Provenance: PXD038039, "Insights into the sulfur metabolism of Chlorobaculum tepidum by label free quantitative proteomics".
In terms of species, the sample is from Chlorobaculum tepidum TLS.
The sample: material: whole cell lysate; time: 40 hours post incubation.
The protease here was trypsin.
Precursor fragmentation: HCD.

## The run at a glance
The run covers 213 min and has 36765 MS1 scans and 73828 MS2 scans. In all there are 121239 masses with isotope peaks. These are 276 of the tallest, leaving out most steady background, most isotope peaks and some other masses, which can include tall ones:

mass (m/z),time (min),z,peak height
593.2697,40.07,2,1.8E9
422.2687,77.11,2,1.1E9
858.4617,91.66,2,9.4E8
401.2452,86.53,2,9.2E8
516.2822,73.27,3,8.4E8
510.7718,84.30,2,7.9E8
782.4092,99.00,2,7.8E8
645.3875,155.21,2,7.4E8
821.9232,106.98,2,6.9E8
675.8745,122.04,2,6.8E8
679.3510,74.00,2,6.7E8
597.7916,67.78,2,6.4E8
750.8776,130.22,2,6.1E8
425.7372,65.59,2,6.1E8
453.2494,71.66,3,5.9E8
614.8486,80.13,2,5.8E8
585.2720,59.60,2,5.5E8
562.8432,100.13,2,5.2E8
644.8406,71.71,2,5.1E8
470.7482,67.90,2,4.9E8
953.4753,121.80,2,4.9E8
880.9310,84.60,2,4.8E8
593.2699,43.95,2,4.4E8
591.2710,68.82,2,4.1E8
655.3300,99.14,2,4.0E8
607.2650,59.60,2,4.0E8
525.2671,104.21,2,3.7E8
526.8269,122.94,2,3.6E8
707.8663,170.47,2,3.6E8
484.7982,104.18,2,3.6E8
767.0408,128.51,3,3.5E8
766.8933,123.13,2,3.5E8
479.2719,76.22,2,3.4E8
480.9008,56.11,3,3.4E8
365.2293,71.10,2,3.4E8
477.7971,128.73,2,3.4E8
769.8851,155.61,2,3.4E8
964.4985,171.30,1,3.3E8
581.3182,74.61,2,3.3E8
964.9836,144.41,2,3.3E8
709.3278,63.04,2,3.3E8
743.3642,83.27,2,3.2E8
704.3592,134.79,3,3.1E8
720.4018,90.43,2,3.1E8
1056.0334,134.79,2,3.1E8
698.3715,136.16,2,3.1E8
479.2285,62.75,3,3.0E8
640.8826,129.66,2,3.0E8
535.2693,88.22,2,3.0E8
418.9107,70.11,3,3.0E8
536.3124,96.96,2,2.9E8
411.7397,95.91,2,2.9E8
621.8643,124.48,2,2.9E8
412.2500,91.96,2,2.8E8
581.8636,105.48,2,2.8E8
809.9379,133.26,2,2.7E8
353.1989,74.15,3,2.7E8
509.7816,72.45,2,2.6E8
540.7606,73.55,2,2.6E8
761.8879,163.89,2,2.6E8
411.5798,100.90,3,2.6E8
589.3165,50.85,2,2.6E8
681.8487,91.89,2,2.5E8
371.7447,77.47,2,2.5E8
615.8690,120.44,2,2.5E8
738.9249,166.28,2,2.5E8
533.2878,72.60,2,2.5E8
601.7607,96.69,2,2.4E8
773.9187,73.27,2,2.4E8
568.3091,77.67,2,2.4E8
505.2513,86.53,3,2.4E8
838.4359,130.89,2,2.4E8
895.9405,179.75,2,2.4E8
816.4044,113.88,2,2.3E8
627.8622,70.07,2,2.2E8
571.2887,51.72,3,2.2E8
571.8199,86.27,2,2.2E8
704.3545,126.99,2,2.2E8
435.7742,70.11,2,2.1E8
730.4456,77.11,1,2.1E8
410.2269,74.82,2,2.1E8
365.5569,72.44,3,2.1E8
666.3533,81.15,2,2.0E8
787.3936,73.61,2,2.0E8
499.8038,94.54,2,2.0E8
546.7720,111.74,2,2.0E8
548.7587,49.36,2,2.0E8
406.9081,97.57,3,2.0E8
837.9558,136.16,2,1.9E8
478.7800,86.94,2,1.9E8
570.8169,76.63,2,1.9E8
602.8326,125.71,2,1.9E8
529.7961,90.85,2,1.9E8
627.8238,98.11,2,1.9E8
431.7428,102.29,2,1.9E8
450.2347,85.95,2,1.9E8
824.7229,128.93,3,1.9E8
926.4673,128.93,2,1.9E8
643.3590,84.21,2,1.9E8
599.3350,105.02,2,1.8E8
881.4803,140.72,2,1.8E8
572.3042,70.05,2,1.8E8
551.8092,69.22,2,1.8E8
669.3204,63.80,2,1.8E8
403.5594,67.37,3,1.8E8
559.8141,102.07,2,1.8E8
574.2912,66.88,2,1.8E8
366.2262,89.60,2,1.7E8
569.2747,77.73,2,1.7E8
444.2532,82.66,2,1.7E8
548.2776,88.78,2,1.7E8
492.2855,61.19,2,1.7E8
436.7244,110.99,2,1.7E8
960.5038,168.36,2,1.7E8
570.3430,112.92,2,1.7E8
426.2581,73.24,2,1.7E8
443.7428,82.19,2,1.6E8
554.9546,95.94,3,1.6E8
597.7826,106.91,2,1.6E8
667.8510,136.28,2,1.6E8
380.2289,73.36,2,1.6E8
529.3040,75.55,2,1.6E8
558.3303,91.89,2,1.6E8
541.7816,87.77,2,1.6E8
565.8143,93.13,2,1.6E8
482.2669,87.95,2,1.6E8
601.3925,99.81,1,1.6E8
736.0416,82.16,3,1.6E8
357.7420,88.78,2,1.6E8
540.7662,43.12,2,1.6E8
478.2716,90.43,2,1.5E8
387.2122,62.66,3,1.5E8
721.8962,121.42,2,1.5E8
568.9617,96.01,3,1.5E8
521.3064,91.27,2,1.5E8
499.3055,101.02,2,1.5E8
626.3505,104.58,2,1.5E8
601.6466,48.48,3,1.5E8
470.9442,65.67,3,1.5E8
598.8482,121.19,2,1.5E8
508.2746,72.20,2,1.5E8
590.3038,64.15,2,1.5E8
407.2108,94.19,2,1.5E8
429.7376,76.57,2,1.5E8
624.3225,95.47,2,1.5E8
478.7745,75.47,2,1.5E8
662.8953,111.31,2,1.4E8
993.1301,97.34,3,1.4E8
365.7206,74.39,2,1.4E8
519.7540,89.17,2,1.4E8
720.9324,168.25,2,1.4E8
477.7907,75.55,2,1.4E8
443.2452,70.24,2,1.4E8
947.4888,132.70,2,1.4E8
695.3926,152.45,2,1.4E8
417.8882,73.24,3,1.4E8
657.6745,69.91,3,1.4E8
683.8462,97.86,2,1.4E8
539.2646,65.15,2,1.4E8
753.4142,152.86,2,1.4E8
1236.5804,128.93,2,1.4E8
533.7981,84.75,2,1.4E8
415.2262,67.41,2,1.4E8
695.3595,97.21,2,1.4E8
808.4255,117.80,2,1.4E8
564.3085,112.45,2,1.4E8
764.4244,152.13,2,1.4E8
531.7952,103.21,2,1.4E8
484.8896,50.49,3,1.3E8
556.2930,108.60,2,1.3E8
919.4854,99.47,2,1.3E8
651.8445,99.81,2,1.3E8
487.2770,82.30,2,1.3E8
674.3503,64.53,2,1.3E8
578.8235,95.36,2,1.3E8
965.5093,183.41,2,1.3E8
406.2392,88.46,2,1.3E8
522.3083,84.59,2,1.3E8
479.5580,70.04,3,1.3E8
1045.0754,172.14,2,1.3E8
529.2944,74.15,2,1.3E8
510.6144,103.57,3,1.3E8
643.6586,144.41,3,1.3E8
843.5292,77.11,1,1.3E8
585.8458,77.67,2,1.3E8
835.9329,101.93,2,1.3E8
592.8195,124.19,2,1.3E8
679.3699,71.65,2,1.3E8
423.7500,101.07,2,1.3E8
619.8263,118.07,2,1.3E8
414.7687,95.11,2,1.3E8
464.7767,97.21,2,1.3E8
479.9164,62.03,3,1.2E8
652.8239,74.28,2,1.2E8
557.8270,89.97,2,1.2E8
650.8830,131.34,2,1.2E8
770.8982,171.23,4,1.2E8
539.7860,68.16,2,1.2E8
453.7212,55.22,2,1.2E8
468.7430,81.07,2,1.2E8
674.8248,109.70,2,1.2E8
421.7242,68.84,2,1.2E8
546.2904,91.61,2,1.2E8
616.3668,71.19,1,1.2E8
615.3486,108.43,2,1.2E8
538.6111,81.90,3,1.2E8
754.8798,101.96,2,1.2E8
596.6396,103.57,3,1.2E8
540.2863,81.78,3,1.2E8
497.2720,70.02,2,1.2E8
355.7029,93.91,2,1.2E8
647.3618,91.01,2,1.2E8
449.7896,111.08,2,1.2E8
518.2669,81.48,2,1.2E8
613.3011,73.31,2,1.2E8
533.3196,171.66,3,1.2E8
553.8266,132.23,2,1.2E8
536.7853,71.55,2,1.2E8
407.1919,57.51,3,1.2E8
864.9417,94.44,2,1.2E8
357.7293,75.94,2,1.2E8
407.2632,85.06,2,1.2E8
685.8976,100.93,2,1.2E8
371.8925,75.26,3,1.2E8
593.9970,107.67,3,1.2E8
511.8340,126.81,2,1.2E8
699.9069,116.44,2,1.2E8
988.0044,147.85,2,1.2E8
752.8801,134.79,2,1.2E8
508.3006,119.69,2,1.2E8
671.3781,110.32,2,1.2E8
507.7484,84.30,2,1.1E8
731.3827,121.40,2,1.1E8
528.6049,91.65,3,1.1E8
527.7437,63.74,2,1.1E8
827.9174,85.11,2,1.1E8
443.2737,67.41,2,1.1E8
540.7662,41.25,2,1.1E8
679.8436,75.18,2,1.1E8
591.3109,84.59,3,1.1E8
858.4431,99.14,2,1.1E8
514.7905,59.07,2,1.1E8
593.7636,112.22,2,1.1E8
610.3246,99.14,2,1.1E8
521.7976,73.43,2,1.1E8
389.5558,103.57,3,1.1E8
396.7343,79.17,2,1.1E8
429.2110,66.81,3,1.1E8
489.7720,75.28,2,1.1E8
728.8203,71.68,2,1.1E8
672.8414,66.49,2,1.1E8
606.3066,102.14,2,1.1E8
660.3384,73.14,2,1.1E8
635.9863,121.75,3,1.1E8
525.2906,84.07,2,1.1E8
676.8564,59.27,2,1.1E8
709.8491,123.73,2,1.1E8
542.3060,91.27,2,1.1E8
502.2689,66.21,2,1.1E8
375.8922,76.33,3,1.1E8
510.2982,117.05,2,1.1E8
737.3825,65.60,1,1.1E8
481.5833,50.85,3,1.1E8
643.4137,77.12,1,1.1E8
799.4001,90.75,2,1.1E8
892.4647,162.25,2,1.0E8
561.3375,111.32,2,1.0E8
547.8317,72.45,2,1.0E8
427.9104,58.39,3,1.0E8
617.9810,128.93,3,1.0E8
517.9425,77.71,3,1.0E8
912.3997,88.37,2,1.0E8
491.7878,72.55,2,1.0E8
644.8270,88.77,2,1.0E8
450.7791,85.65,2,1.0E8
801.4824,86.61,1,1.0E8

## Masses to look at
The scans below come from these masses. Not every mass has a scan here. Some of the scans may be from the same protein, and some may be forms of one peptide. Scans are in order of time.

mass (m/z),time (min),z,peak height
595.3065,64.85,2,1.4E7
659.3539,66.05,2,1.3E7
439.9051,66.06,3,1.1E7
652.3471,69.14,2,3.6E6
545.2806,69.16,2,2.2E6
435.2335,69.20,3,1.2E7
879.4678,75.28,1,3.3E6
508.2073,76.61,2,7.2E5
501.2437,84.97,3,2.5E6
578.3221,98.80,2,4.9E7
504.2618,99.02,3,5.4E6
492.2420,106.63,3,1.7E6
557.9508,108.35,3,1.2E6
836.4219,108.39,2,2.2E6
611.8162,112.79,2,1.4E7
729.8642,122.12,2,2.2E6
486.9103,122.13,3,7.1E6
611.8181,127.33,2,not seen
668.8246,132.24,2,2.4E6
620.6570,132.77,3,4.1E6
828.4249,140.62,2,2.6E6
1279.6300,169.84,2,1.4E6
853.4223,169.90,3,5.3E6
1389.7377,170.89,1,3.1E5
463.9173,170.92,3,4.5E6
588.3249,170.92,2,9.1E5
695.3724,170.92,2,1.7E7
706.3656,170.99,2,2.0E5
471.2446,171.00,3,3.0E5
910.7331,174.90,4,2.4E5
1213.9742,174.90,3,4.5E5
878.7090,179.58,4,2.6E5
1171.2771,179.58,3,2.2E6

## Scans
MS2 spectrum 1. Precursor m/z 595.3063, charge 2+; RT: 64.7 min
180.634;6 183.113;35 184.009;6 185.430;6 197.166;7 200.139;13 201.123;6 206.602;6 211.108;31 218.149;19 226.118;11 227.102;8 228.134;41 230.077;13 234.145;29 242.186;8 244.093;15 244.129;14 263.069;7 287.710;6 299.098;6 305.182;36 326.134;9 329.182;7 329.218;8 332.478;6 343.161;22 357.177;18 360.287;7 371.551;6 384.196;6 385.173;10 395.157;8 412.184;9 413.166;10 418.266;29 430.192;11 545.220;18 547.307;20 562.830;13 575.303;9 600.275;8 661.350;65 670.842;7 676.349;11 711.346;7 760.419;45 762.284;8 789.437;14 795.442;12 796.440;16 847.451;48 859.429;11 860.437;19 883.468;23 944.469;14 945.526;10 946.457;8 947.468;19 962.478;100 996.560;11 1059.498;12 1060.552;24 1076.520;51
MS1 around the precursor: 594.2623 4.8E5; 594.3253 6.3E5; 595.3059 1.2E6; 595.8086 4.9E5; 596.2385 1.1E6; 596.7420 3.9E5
Likeliest peptide: LNDSVNELASK
Assignment confidence: 99%
Peak assignments:
962.478  y9
661.350  y6
1076.520  y10
847.451  y8
760.419  y7
228.134  b2
305.182  y3
211.108  b2-17
418.266  y4
234.145  y2
343.161  b3
547.307  y5
357.177  internal-NEL
244.093  internal-NE
944.469  y9-18
200.139  a2
230.077  internal-ND
1059.498  y10-17
430.192  b4
413.166  b4-17
412.184  b4-18
326.134  b3-17

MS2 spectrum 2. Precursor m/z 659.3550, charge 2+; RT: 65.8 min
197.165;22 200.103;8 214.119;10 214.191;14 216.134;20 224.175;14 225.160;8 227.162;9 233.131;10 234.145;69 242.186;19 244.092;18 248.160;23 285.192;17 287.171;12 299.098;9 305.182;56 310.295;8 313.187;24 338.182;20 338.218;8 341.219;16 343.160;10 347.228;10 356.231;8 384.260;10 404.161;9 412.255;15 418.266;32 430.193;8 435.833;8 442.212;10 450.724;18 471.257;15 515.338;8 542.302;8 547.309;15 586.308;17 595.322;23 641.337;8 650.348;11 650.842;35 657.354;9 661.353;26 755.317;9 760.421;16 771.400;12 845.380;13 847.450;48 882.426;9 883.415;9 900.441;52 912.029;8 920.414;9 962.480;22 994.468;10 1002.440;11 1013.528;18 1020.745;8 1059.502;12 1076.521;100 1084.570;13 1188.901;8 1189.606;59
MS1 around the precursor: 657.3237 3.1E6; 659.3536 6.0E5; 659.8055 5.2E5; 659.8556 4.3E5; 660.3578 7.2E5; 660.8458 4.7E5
Relative to scan 1, this peptide measures about 128.10 Da heavier. Recurring here: scan 1's y3, y4, y5, y6, y7, y8, y9 and y10. Moved by the same mass: scan 1's b2 to 356.231 (b3 here), b3 to 471.257 (b4 here).
Likeliest peptide: KLNDSVNELASK
Assignment confidence: 99%
Peak assignments:
1076.521  y10
234.145  y2
1189.606  y11
305.182  y3
900.441  b8
847.450  y8
650.842  precursor-17^2+
418.266  y4
661.353  y6
962.480  y9
216.134  y2-18
242.186  b2
1013.528  b9
244.092  internal-NE
450.724  b8^2+
586.308  b11^2+
760.421  y7
471.257  b4
547.309  y5
214.191  a2
224.175  b2-18
1084.570  b10
287.171  y3-18
771.400  b7
1059.502  y10-17
650.348  precursor-18^2+
214.119  internal-VN
442.212  b8-17^2+
343.160  internal-LND
883.415  b8-17
882.426  b8-18
657.354  b6
338.218  b3-18
225.160  b2-17
430.193  internal-LNDS
356.231  b3

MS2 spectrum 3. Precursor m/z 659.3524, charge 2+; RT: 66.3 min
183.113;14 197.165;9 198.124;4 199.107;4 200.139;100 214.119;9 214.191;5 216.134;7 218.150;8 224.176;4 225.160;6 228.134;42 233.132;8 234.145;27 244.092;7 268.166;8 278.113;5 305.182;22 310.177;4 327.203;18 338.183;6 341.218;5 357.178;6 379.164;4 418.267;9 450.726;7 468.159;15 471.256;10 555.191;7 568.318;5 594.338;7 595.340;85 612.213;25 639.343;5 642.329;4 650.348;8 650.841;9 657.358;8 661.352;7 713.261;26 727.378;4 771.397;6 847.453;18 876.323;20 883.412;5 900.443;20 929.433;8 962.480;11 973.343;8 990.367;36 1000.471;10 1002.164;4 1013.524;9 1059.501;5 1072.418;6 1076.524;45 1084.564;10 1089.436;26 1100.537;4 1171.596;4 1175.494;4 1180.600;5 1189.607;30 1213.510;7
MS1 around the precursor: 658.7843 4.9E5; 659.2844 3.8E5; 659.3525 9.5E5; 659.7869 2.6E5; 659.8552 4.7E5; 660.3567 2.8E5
Same precursor as scan 2. The peaks in common include that scan's y2, y3, y4, y6, y8, y9, y10 and y11.
Likeliest peptide: KLNDSVNELASK
Assignment confidence: 99%
Peak assignments:
1076.524  y10
1189.607  y11
234.145  y2
305.182  y3
900.443  b8
847.453  y8
962.480  y9
471.256  b4
1084.564  b10
1013.524  b9
650.841  precursor-17^2+
418.267  y4
657.358  b6
650.348  precursor-18^2+
450.726  b8^2+
661.352  y6
216.134  y2-18
357.178  internal-NEL
225.160  b2-17
771.397  b7
883.412  b8-17
214.191  a2
639.343  b6-18
1059.501  y10-17
224.176  b2-18
1171.596  b11

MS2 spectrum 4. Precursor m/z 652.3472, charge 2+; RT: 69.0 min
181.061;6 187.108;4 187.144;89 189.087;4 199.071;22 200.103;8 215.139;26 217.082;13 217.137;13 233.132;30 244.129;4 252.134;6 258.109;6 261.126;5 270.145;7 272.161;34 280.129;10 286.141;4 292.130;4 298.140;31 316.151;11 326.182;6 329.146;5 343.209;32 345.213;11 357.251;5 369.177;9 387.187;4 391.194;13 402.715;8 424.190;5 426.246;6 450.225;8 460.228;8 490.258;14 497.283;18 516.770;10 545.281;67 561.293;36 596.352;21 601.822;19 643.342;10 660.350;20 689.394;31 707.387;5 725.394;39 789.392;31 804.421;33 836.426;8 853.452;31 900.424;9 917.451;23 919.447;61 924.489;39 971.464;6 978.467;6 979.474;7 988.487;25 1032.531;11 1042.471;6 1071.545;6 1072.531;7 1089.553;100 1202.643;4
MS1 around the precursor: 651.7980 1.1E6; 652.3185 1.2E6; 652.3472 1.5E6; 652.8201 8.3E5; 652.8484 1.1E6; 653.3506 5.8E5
Likeliest peptide: TLGLDDKAVSER
Assignment confidence: 99%
Peak assignments:
1089.553  y10
187.144  a2
545.281  y10^2+
919.447  y8
561.293  y5
272.161  b3
804.421  y7
689.394  y6
298.140  internal-VSE-18
215.139  b2
199.071  internal-SE-18
601.822  y11^2+
490.258  y4
391.194  y3
217.082  internal-SE
1032.531  y9
316.151  internal-VSE
516.770  y9^2+
643.342  precursor-18^2+
460.228  y8^2+
402.715  y7^2+
1072.531  y10-17
1071.545  y10-18
187.108  internal-VS
189.087  internal-SE-28
1202.643  y11
286.141  internal-GLD
387.187  internal-AVSE
244.129  internal-DK

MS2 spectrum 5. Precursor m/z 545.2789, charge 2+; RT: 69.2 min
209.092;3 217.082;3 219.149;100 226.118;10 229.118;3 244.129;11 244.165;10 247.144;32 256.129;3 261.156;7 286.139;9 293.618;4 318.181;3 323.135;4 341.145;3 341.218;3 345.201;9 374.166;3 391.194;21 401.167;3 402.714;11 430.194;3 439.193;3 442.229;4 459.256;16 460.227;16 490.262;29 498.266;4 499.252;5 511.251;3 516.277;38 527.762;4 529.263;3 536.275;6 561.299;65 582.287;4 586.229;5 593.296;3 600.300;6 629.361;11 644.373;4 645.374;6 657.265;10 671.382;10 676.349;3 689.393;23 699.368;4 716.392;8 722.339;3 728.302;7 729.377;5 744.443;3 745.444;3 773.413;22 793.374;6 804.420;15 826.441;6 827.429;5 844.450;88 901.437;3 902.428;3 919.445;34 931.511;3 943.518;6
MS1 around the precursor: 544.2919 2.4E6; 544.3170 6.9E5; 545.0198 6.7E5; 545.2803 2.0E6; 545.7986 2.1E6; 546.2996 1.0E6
Compared with scan 4, the neutral mass is about 214.14 Da lighter. The two peak together, so the shorter may have broken off the longer in the ion source. Shared peaks include that scan's y3, y4, y5, y6, y7, y7^2+, y8 and y8^2+.
Likeliest peptide: GLDDKAVSER
Assignment confidence: 99%
Peak assignments:
561.299  y5
919.445  y8
490.262  y4
689.393  y6
391.194  y3
460.227  y8^2+
804.420  y7
402.714  y7^2+
671.382  y6-18
286.139  b3
345.201  y6^2+
600.300  b6
536.275  precursor-18^2+
582.287  b6-18
699.368  b7
902.428  y8-17
401.167  b4
256.129  b5-18^2+
430.194  internal-DDKA
529.263  b5
901.437  y8-18
374.166  y3-17
511.251  b5-18

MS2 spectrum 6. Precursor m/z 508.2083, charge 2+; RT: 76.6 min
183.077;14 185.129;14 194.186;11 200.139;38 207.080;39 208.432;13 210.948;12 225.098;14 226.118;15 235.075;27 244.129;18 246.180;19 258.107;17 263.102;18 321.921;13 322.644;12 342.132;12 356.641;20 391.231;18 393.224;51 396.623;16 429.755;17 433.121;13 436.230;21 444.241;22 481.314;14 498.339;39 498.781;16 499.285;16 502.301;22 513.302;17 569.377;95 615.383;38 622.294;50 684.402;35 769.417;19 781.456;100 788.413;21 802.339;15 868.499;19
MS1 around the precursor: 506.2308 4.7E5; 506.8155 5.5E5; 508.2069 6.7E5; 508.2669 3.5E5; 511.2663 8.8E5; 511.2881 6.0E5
Likeliest peptide: none found

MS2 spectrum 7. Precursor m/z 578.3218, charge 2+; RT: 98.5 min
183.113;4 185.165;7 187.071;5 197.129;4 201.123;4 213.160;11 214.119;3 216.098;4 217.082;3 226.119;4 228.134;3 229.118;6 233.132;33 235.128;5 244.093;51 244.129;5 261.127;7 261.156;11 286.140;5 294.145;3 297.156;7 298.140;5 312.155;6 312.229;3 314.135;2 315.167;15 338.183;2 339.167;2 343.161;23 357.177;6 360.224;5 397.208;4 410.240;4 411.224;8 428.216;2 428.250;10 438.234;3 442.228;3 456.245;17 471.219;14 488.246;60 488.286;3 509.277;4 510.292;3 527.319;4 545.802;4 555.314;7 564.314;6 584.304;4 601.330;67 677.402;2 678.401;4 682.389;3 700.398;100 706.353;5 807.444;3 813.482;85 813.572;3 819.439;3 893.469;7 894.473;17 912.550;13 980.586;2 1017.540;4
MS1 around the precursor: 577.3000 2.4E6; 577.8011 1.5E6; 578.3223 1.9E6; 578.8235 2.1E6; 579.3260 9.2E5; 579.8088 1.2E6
Likeliest peptide: GGEVLVLPSER
Assignment confidence: 99%
Peak assignments:
700.398  y6
813.482  y7
601.330  y5
488.246  y4
244.093  b3
343.161  b4
456.245  b5
315.167  a4
471.219  y4-17
912.550  y8
213.160  internal-VL
428.250  a5
185.165  internal-VL-28
555.314  b6
229.118  internal-EV
286.140  internal-GEV
187.071  internal-GE
527.319  a6
216.098  a3
201.123  internal-EV-28
584.304  y5-17
438.234  b5-18
682.389  y6-18
217.082  internal-SE
312.229  internal-VLV
314.135  internal-PSE
Probable second peptide in the scan: M[Oxidation]ISELGFVNK (2+, m/z 577.30): b2 261.127, y2 261.156, y3 360.224, y5 564.314, y6 677.402, y8 893.469

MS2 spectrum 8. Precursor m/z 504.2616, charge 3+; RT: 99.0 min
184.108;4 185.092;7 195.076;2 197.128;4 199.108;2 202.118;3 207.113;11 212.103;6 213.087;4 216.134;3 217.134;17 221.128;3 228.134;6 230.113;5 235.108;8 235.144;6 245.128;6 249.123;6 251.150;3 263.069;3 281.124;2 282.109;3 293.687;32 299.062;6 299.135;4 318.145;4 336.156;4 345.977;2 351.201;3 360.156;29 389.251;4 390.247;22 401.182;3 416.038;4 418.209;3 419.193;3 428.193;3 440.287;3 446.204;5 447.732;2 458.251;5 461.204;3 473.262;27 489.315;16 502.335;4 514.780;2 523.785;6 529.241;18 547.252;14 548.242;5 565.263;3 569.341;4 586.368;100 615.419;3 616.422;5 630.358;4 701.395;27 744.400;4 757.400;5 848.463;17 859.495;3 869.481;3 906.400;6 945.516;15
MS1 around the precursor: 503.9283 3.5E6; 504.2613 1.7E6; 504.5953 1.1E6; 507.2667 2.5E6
Likeliest peptide: QTSFTPFDPVSKR as its M+1 isotope
Assignment confidence: 99%
Peak assignments:
586.368  y5
293.687  y5^2+
360.156  internal-PFD
473.262  y8^2+
701.395  y6
390.247  y3
217.134  internal-PF-28
848.463  y7
489.315  y4
945.516  y8
547.252  b5-18
207.113  internal-SF-28
235.108  internal-SF
906.400  b8-18
245.128  internal-PF
523.785  y9^2+
212.103  b2-18
249.123  internal-FT
446.204  b4-18
230.113  b2
569.341  y5-17
318.145  internal-TSF-18
197.128  internal-PV
299.135  b3-18
336.156  internal-TSF
213.087  b2-17
461.204  internal-TPFD
202.118  a2
216.134  internal-SK
565.263  b5
351.201  y6^2+
221.128  internal-FT-28
199.108  internal-TP
514.780  y9-18^2+

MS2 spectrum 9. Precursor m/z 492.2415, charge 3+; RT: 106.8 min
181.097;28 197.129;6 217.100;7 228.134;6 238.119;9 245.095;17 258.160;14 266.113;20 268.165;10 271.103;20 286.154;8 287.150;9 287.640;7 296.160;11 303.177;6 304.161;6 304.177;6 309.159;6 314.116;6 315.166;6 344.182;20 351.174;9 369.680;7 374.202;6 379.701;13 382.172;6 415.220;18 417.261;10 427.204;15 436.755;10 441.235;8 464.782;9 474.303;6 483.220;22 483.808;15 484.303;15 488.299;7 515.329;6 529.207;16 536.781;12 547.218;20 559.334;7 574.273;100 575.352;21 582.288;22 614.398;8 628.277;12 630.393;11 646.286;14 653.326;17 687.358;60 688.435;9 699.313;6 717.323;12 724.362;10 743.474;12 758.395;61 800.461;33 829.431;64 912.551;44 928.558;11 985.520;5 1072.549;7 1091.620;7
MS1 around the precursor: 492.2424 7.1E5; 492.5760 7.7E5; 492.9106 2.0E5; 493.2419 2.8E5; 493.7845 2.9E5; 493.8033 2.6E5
Likeliest peptide: M[Oxidation]PSASGVAAIFRHD
Assignment confidence: 99%
Peak assignments:
574.273  y4
829.431  y7
758.395  y6
687.358  y5
181.097  b2-64
582.288  b7-64
483.220  b6-64
271.103  y2
344.182  y5^2+
547.218  b6
415.220  y7^2+
653.326  b8-64
245.095  b2
529.207  b6-18
427.204  y3
646.286  b7
379.701  y6^2+
536.781  y10^2+
717.323  b8
628.277  b7-18
724.362  b9-64
417.261  internal-IFR
441.235  internal-FRH
1072.549  y10
488.299  internal-AIFR
217.100  a2
287.640  y4^2+
315.166  internal-ASGV
699.313  b8-18
228.134  internal-GVA
304.177  internal-FR
314.116  b3-18
985.520  y9

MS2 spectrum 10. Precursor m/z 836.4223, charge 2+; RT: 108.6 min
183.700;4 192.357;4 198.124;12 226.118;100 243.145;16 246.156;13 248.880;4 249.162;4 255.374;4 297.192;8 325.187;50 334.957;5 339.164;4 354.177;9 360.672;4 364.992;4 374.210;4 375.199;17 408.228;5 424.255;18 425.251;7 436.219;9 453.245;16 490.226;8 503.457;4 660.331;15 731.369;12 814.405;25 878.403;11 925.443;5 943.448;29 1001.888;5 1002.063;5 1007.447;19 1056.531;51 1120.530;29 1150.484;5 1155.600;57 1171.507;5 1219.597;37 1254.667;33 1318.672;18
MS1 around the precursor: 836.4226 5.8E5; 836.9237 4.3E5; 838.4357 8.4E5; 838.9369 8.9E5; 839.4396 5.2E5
Likeliest peptide: GAPQVVIEM[Oxidation]AGLDEAR
Assignment confidence: 99%
Peak assignments:
226.118  b3
1155.600  y11-64
1056.531  y10-64
325.187  internal-PQV
1219.597  y11
1254.667  y12-64
1120.530  y10
943.448  y9-64
814.405  y8-64
1007.447  y9
424.255  internal-PQVV
1318.672  y12
375.199  y3
453.245  b5
660.331  y6
246.156  y2
198.124  a3
731.369  y7
878.403  y8
354.177  b4
436.219  b5-17
490.226  y4
425.251  a5

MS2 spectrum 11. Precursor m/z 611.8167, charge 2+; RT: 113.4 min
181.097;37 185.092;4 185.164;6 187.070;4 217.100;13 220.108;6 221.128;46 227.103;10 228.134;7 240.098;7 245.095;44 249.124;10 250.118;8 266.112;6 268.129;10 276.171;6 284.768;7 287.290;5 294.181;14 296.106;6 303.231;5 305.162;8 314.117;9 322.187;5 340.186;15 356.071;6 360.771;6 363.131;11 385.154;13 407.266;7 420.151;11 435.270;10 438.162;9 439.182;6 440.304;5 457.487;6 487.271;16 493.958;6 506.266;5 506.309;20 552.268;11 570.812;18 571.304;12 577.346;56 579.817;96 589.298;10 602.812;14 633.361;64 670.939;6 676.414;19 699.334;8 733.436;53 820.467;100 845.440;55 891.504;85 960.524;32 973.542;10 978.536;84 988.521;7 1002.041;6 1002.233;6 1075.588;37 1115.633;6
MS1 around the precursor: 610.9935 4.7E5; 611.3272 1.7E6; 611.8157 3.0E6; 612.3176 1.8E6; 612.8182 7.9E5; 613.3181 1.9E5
Compared with scan 9, the neutral mass is about 252.08 Da lighter. Shared peaks include scan 9's b2. Shifted by that mass: that scan's y4 to 322.187 (y2 here), y5 to 435.270 (y3 here), y6 to 506.309 (y4 here), y7 to 577.346 (y5 here), y9 to 733.436 (y7 here).
Likeliest peptide: M[Oxidation]PSASGVAAIFR
Assignment confidence: 99%
Peak assignments:
820.467  y8
579.817  precursor-64^2+
891.504  y9
978.536  y10
577.346  y5
733.436  y7
245.095  b2
181.097  b2-64
1075.588  y11
960.524  y10-18
506.309  y4
676.414  y6
602.812  precursor-18^2+
385.154  b4-18
217.100  a2
435.270  y3
268.129  b3-64
314.117  b3-18
305.162  y2-17
228.134  internal-GVA
322.187  y2
185.092  internal-PS

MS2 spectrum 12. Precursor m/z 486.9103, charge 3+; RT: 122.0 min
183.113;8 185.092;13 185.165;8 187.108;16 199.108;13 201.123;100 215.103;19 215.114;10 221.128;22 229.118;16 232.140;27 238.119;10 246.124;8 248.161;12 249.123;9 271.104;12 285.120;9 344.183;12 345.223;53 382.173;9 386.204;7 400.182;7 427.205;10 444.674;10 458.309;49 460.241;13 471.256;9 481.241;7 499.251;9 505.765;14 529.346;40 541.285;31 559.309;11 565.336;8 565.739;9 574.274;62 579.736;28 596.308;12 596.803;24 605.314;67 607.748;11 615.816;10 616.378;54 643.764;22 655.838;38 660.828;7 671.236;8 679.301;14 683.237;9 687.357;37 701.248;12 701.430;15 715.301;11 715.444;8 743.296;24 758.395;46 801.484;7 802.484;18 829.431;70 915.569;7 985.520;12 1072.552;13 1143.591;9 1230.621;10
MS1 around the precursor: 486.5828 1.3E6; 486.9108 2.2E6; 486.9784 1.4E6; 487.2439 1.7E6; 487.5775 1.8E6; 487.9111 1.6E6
Relative to scan 9, the neutral mass is about 15.99 Da lighter. Recurring here: scan 9's y3, y4, y5, y5^2+, y6, y7, y9 and y10.
Likeliest peptide: MPSASGVAAIFRHD
Assignment confidence: 99%
Peak assignments:
829.431  y7
574.274  y4
758.395  y6
687.357  y5
1072.552  y10
271.104  y2
985.520  y9
344.183  y5^2+
1230.621  y12
427.205  y3
615.816  y12^2+
499.251  internal-PSASGV
1143.591  y11
400.182  internal-PSASG

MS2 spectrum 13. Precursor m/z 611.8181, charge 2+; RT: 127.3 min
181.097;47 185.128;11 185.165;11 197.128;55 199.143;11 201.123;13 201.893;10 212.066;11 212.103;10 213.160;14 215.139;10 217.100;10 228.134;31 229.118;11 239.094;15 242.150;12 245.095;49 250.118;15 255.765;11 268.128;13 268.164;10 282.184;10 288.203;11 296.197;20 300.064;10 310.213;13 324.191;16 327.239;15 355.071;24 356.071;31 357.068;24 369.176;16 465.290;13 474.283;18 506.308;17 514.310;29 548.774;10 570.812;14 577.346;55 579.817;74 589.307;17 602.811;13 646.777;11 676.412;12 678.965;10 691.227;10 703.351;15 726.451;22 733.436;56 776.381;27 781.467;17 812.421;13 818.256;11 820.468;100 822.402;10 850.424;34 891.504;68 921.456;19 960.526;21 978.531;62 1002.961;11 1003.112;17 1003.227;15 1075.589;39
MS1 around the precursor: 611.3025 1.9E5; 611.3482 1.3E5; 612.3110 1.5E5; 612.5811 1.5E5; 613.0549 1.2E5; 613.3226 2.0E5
The same precursor as scan 11, but 14 min later. Shared peaks include that scan's y4, y5, y6, y7, y8, y9, y10 and y11.
Likeliest peptide: M[Oxidation]PSASGVAAIFR
Assignment confidence: 99%
Peak assignments:
820.468  y8
579.817  precursor-64^2+
891.504  y9
978.531  y10
733.436  y7
577.346  y5
245.095  b2
181.097  b2-64
1075.589  y11
228.134  internal-GVA
960.526  y10-18
506.308  y4
268.128  b3-64
602.811  precursor-18^2+
676.412  y6
242.150  internal-VAA
217.100  a2

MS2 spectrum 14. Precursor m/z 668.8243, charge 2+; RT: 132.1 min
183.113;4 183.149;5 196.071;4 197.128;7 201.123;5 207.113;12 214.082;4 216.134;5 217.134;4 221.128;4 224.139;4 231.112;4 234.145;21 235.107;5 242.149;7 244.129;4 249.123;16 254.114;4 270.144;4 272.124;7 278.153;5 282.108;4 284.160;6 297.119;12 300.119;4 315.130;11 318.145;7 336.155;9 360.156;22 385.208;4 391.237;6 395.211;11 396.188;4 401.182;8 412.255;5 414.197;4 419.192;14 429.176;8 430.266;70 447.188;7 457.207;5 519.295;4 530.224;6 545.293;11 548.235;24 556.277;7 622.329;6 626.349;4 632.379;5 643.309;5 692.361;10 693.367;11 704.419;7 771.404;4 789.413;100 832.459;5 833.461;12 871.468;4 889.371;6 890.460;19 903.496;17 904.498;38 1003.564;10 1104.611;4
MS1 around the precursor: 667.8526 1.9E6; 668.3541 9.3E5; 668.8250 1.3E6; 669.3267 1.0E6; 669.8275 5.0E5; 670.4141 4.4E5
Likeliest peptide: [Gln->pyro-Glu]-QTSFTPFDPVSK
Assignment confidence: 99%
Peak assignments:
789.413  y7
430.266  y4
548.235  b5
360.156  internal-PFD
234.145  y2
890.460  y8
249.123  internal-FT
419.192  a4
207.113  internal-SF-28
545.293  y5
395.211  y7^2+
692.361  y6
336.155  internal-TSF
429.176  b4-18
318.145  internal-TSF-18
447.188  b4
556.277  internal-PFDPV
272.124  a3
197.128  internal-PV
530.224  b5-18
889.371  b8-18
284.160  internal-PVS
643.309  internal-PFDPVS
412.255  y4-18
457.207  internal-PFDP
216.134  y2-18
235.107  internal-SF
771.404  y7-18
221.128  internal-FT-28
282.108  b3-18
300.119  b3
231.112  internal-FT-18
Probable second peptide in the scan: GSSTVAEALQLMK (2+, m/z 667.85): y2 278.153, y3 391.237, y4 519.295, y5 632.379, y7 832.459, y8 903.496

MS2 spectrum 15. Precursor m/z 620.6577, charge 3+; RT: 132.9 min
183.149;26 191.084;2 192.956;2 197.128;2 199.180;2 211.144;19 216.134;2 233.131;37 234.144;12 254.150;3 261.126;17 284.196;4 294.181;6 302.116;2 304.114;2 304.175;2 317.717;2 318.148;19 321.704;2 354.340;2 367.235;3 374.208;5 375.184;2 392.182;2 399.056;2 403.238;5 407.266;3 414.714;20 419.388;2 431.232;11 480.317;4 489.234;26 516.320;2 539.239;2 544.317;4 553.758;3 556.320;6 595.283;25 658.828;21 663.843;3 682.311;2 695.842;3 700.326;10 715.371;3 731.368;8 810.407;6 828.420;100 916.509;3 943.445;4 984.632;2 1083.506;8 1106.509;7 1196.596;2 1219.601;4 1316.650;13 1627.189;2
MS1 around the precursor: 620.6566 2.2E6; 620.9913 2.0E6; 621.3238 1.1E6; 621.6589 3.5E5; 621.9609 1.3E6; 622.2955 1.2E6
Likeliest peptide: M[Oxidation]IGLIPLYDPPREDSK
Assignment confidence: 99%
Peak assignments:
828.420  y7
233.131  a2
489.234  internal-PLYD
183.149  internal-IP-28
595.283  internal-PPRED
658.828  y11^2+
414.714  y7^2+
318.148  b3
211.144  internal-IP
261.126  b2
1316.650  y11
234.144  y2
431.232  b4
731.368  y6
1106.509  y9
810.407  y7-18
403.238  a4
374.208  internal-PLY
480.317  b5-64
943.445  y8
284.196  internal-IGL
1219.601  y10
544.317  b5
254.150  b3-64
715.371  y12^2+
367.235  b4-64
553.758  y9^2+
216.134  y2-18
516.320  a5
392.182  internal-LYD
682.311  internal-PPREDS
197.128  b2-64

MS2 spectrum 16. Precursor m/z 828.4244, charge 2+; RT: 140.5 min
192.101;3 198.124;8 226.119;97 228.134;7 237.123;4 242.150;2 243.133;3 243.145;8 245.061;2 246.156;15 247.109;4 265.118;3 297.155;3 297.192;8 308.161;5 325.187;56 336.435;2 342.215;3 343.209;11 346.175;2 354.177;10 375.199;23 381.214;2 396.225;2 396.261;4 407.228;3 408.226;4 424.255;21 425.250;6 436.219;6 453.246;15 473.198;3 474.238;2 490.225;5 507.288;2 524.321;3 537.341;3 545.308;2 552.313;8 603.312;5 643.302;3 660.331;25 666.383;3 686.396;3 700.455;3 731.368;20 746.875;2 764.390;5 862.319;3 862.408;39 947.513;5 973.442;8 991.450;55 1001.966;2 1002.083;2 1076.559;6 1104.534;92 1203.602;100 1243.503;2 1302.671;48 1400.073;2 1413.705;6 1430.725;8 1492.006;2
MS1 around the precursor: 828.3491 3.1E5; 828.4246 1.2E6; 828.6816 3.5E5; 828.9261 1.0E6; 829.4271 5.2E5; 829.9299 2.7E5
Relative to scan 10, the neutral mass is about 16.00 Da lighter. The peaks in common include that scan's b3, b4, b5, y2, y3, y4, y6 and y7. Shifted by that mass: scan 10's y8 to 862.408, y9 to 991.450, y10 to 1104.534, y11 to 1203.602, y12 to 1302.671.
Likeliest peptide: GAPQVVIEMAGLDEAR
Assignment confidence: 99%
Peak assignments:
1203.602  y11
226.119  b3
1104.534  y10
325.187  internal-PQV
991.450  y9
1302.671  y12
862.408  y8
660.331  y6
375.199  y3
424.255  internal-PQVV
731.368  y7
246.156  y2
453.246  b5
354.177  b4
1430.725  y13
552.313  b6
973.442  y9-18
198.124  a3
228.134  internal-QV
436.219  b5-17
1413.705  y13-17
425.250  a5
490.225  y4
603.312  y5
764.390  y14^2+
524.321  a6
643.302  y6-17
243.133  internal-IE
537.341  internal-PQVVI
473.198  y4-17
666.383  internal-PQVVIE
297.155  internal-APQ
242.150  internal-AGL
396.225  internal-APQV

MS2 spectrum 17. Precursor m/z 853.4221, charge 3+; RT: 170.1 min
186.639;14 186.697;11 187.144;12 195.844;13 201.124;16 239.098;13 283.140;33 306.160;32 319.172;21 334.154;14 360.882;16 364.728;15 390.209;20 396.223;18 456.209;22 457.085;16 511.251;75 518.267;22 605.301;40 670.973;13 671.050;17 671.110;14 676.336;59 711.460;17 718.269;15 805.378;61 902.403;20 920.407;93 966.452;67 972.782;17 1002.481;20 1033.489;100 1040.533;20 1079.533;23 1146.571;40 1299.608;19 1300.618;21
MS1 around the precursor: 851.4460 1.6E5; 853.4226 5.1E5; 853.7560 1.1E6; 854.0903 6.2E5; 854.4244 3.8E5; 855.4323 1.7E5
Likeliest peptide: FWPGQIDPVSGDILLDEASQASGR
Assignment confidence: 99%
Peak assignments:
1033.489  y10
920.407  y9
511.251  internal-PGQID
805.378  y8
676.336  y7
605.301  y6
1146.571  y11
283.140  internal-PGQ
306.160  a2
456.209  internal-PVSGD
518.267  y5
1300.618  b12 13C
319.172  y3
390.209  y4
902.403  y9-18
1299.608  b12
396.223  internal-PGQI
334.154  b2

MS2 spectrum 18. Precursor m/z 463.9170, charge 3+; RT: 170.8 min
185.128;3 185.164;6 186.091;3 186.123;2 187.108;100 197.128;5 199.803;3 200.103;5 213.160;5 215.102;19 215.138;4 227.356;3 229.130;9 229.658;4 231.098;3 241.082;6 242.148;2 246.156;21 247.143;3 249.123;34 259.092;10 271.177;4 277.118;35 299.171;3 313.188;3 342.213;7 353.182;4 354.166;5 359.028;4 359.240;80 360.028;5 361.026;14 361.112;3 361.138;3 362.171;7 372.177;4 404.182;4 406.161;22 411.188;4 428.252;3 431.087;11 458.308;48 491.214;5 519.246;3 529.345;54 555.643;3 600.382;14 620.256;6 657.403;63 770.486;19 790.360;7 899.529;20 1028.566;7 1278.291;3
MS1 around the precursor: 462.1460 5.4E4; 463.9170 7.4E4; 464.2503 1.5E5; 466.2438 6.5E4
Likeliest peptide: DVFEELGAAVLAR
Assignment confidence: 99%
Peak assignments:
187.108  a2
359.240  y3
657.403  y7
529.345  y5
458.308  y4
277.118  internal-FE
249.123  internal-FE-28
406.161  internal-FEE
246.156  y2
899.529  y9
770.486  y8
215.102  b2
600.382  y6
259.092  internal-EE
229.130  y2-17
790.360  b7
342.213  y3-17
362.171  b3
1028.566  y10
241.082  internal-EE-18
620.256  b5
185.164  internal-VL-28
491.214  b4
354.166  internal-EEL-18
200.103  internal-GAA
213.160  internal-VL
229.658  y4^2+
372.177  internal-EEL
519.246  internal-FEEL
313.188  internal-LGAA
185.128  internal-LA
231.098  internal-EE-28
299.171  internal-GAAV
247.143  internal-VF
242.148  internal-LGA

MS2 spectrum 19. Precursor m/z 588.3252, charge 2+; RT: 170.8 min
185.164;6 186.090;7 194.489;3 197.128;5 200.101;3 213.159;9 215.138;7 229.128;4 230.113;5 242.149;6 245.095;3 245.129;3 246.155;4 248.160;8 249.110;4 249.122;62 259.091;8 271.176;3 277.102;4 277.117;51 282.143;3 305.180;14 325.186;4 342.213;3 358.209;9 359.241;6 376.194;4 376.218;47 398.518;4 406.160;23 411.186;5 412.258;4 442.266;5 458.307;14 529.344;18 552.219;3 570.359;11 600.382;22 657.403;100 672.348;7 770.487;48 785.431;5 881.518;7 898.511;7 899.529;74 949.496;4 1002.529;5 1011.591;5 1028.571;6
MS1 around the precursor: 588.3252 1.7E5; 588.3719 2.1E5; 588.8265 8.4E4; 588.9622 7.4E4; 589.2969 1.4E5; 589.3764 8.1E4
Relative to scan 18, the neutral mass is about 214.09 Da lighter. The two peak together, so the shorter may have broken off the longer in the ion source. Recurring here: that scan's y3, y4, y5, y6, y7, y8, y9 and y10. Moved by the same mass: scan 18's b4 to 277.117 (b2 here), b5 to 406.160 (b3 here).
Likeliest peptide: FEELGAAVLAR
Assignment confidence: 99%
Peak assignments:
657.403  y7
899.529  y9
249.122  a2
277.117  b2
770.487  y8
406.160  b3
600.382  y6
529.344  y5
458.307  y4
213.159  internal-VL
259.091  internal-EE
881.518  y9-18
1028.571  y10
359.241  y3
185.164  internal-VL-28
242.149  internal-LGA
229.128  y2-17
246.155  y2
200.101  internal-GAA
342.213  y3-17

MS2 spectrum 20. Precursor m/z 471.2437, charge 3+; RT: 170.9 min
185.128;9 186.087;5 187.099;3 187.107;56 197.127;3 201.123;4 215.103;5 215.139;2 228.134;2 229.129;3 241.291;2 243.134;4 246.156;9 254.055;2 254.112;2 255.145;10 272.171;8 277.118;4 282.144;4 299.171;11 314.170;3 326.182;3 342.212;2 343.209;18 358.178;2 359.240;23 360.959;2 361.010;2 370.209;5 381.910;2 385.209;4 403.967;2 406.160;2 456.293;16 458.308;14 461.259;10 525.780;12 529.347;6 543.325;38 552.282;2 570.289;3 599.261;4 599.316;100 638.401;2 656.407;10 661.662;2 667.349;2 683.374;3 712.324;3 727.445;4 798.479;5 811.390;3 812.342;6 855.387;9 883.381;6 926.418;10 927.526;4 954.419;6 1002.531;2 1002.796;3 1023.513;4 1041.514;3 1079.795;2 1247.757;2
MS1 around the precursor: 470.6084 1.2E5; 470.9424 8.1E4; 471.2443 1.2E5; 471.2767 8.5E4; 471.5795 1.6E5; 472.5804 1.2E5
Compared with scan 18, this peptide measures about 21.98 Da heavier. The peaks in common include scan 18's b2, y2, y3, y4 and y5. Moved by the same mass: scan 18's b7 to 812.342.
Likeliest peptide: DVFEELGAAVLAR plus a sodium ion in place of a proton (+21.982 Da), site not determined
Assignment confidence: 90%
Peak assignments:
599.316  y11^2+
187.107  a2
359.240  y3
458.308  y4
525.780  y10^2+
299.171  internal-GAAV
461.259  y9^2+
926.418  a9
185.128  internal-LA
855.387  a8
246.156  y2
812.342  b7
529.347  y5
954.419  b9
883.381  b8
215.103  b2
277.118  internal-FE
229.129  y2-17
342.212  y3-17

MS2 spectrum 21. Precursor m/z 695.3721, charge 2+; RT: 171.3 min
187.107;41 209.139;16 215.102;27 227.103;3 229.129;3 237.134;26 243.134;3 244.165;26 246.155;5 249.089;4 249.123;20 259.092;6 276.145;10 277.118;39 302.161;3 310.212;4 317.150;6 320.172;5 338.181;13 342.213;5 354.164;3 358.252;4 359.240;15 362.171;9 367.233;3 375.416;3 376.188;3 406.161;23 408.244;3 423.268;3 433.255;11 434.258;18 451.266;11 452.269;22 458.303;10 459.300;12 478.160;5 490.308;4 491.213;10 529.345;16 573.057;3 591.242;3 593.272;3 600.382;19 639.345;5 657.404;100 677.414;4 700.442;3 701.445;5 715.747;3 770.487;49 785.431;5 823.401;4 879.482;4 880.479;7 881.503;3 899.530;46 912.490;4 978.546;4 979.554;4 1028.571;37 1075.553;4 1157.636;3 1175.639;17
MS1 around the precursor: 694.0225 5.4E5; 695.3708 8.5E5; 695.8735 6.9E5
The same neutral mass as scan 18, in a different charge state. The peaks in common include scan 18's y3, y4, y5, y6, y7, y8, y9 and y10.
Likeliest peptide: DVFEELGAAVLAR
Assignment confidence: 99%
Peak assignments:
657.404  y7
770.487  y8
899.530  y9
187.107  a2
277.118  internal-FE
1028.571  y10
215.102  b2
406.161  internal-FEE
249.123  internal-FE-28
600.382  y6
1175.639  y11
529.345  y5
359.240  y3
458.303  y4
491.213  b4
362.171  b3
259.092  internal-EE
246.155  y2
342.213  y3-17
1157.636  y11-18
229.129  y2-17
243.134  internal-EL
376.188  internal-VFE

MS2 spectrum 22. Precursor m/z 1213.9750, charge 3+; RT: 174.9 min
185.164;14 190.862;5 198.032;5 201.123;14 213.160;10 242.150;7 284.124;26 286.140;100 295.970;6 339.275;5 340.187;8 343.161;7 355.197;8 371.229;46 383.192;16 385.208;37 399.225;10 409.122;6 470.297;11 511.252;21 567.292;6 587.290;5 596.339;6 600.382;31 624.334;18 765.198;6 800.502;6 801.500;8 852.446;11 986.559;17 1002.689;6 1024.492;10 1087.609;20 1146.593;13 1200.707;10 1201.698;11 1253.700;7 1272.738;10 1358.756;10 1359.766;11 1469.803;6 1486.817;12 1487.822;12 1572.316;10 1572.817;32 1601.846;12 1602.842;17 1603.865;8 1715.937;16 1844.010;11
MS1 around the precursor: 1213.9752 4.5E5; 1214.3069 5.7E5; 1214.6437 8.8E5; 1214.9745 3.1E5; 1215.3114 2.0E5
Likeliest peptide: IGDIVPADVQLLDGDYLQIDQSALTGESLPVTRK
Assignment confidence: 90%
Peak assignments:
286.140  b3
371.229  a4
385.208  internal-GDIV
600.382  y5
284.124  internal-PAD
511.252  internal-PADVQ
1087.609  y10
624.334  internal-PADVQL
1602.842  y15 13C
986.559  y9
383.192  internal-VPAD
1601.846  y15
1487.822  y14 13C
1486.817  y14
1359.766  y13 13C
399.225  b4
1200.707  y11
1358.756  y13
1253.700  y12-18
343.161  internal-DVQ
1469.803  y14-17
800.502  y7

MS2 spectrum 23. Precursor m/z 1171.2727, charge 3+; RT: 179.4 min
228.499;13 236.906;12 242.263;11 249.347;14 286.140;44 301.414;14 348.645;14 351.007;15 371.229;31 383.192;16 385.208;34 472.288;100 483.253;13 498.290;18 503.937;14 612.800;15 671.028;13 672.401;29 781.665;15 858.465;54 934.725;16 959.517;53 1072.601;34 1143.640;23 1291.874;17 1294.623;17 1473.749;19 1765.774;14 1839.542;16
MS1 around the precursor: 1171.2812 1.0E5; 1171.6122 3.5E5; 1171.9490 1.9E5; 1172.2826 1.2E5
Compared with scan 22, this peptide measures about 128.11 Da lighter. Recurring here: that scan's b3. Moved by the same mass: that scan's y7 to 672.401 (y6 here), y9 to 858.465 (y8 here), y10 to 959.517 (y9 here), y11 to 1072.601 (y10 here), y15 to 1473.749 (y14 here).
Likeliest peptide: IGDIVPADVQLLDGDYLQIDQSALTGESLPVTR
Assignment confidence: 90%
Peak assignments:
472.288  y4
858.465  y8
959.517  y9
286.140  b3
385.208  internal-GDIV
1072.601  y10
672.401  y6
1143.640  y11
1473.749  y14
498.290  b5
383.192  internal-VPAD

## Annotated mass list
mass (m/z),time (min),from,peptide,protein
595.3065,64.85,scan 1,LNDSVNELASK,"Proton transporting ATPase, E1-E2 family (Q8KBU9)"
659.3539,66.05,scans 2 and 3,KLNDSVNELASK,"Proton transporting ATPase, E1-E2 family (Q8KBU9)"
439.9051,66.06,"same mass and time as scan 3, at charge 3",KLNDSVNELASK,"Proton transporting ATPase, E1-E2 family (Q8KBU9)"
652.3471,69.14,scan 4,TLGLDDKAVSER,"Proton transporting ATPase, E1-E2 family (Q8KBU9)"
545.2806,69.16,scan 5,GLDDKAVSER,"Proton transporting ATPase, E1-E2 family (Q8KBU9)"
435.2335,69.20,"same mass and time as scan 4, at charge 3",TLGLDDKAVSER,"Proton transporting ATPase, E1-E2 family (Q8KBU9)"
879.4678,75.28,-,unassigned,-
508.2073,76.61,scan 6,unassigned,-
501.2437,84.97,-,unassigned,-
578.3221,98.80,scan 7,GGEVLVLPSER,Uncharacterized protein (Q8KAK9)
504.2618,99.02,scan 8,QTSFTPFDPVSKR as its M+1 isotope,"Proton transporting ATPase, E1-E2 family (Q8KBU9)"
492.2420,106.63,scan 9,M[Oxidation]PSASGVAAIFRHD,Uncharacterized protein (Q8KAK9)
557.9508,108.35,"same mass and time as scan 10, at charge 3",GAPQVVIEM[Oxidation]AGLDEAR,"Proton transporting ATPase, E1-E2 family (Q8KBU9)"
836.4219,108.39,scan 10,GAPQVVIEM[Oxidation]AGLDEAR,"Proton transporting ATPase, E1-E2 family (Q8KBU9)"
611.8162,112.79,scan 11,M[Oxidation]PSASGVAAIFR,Uncharacterized protein (Q8KAK9)
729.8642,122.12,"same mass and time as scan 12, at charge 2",MPSASGVAAIFRHD,Uncharacterized protein (Q8KAK9)
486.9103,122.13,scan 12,MPSASGVAAIFRHD,Uncharacterized protein (Q8KAK9)
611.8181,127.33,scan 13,M[Oxidation]PSASGVAAIFR,Uncharacterized protein (Q8KAK9)
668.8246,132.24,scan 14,[Gln->pyro-Glu]-QTSFTPFDPVSK,"Proton transporting ATPase, E1-E2 family (Q8KBU9)"
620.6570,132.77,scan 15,M[Oxidation]IGLIPLYDPPREDSK,"Proton transporting ATPase, E1-E2 family (Q8KBU9)"
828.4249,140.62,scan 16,GAPQVVIEMAGLDEAR,"Proton transporting ATPase, E1-E2 family (Q8KBU9)"
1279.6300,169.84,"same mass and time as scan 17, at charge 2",FWPGQIDPVSGDILLDEASQASGR,Uncharacterized protein (Q8KAK9)
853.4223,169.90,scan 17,FWPGQIDPVSGDILLDEASQASGR,Uncharacterized protein (Q8KAK9)
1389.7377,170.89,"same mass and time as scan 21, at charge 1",DVFEELGAAVLAR,Uncharacterized protein (Q8KAK9)
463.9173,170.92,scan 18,DVFEELGAAVLAR,Uncharacterized protein (Q8KAK9)
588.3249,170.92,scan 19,FEELGAAVLAR,Uncharacterized protein (Q8KAK9)
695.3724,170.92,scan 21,DVFEELGAAVLAR,Uncharacterized protein (Q8KAK9)
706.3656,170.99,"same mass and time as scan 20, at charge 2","DVFEELGAAVLAR plus a sodium ion in place of a proton (+21.982 Da), site not determined",Uncharacterized protein (Q8KAK9)
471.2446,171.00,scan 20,DVFEELGAAVLAR + a sodium ion in place of a proton (+21.982 Da) (site open),Uncharacterized protein (Q8KAK9)
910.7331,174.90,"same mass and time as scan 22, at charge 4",IGDIVPADVQLLDGDYLQIDQSALTGESLPVTRK,"Proton transporting ATPase, E1-E2 family (Q8KBU9)"
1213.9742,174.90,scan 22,IGDIVPADVQLLDGDYLQIDQSALTGESLPVTRK,"Proton transporting ATPase, E1-E2 family (Q8KBU9)"
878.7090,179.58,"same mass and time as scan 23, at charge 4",IGDIVPADVQLLDGDYLQIDQSALTGESLPVTR,"Proton transporting ATPase, E1-E2 family (Q8KBU9)"
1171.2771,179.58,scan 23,IGDIVPADVQLLDGDYLQIDQSALTGESLPVTR,"Proton transporting ATPase, E1-E2 family (Q8KBU9)"

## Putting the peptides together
- Scans 1, 2, 3, 4, 5, 8, 10, 14, 15, 16, 22 and 23: 10 peptides of Proton transporting ATPase, E1-E2 family (CT1683, Q8KBU9). These scans cover residues 28-39, 149-182, 385-397, 414-429, 432-443 and 461-476 of its 869 residues.
- Scans 7, 9, 11, 12, 13, 17, 18, 19, 20 and 21: 6 peptides of Uncharacterized protein (CT2147, Q8KAK9). These scans cover residues 320-381 of its 381 residues.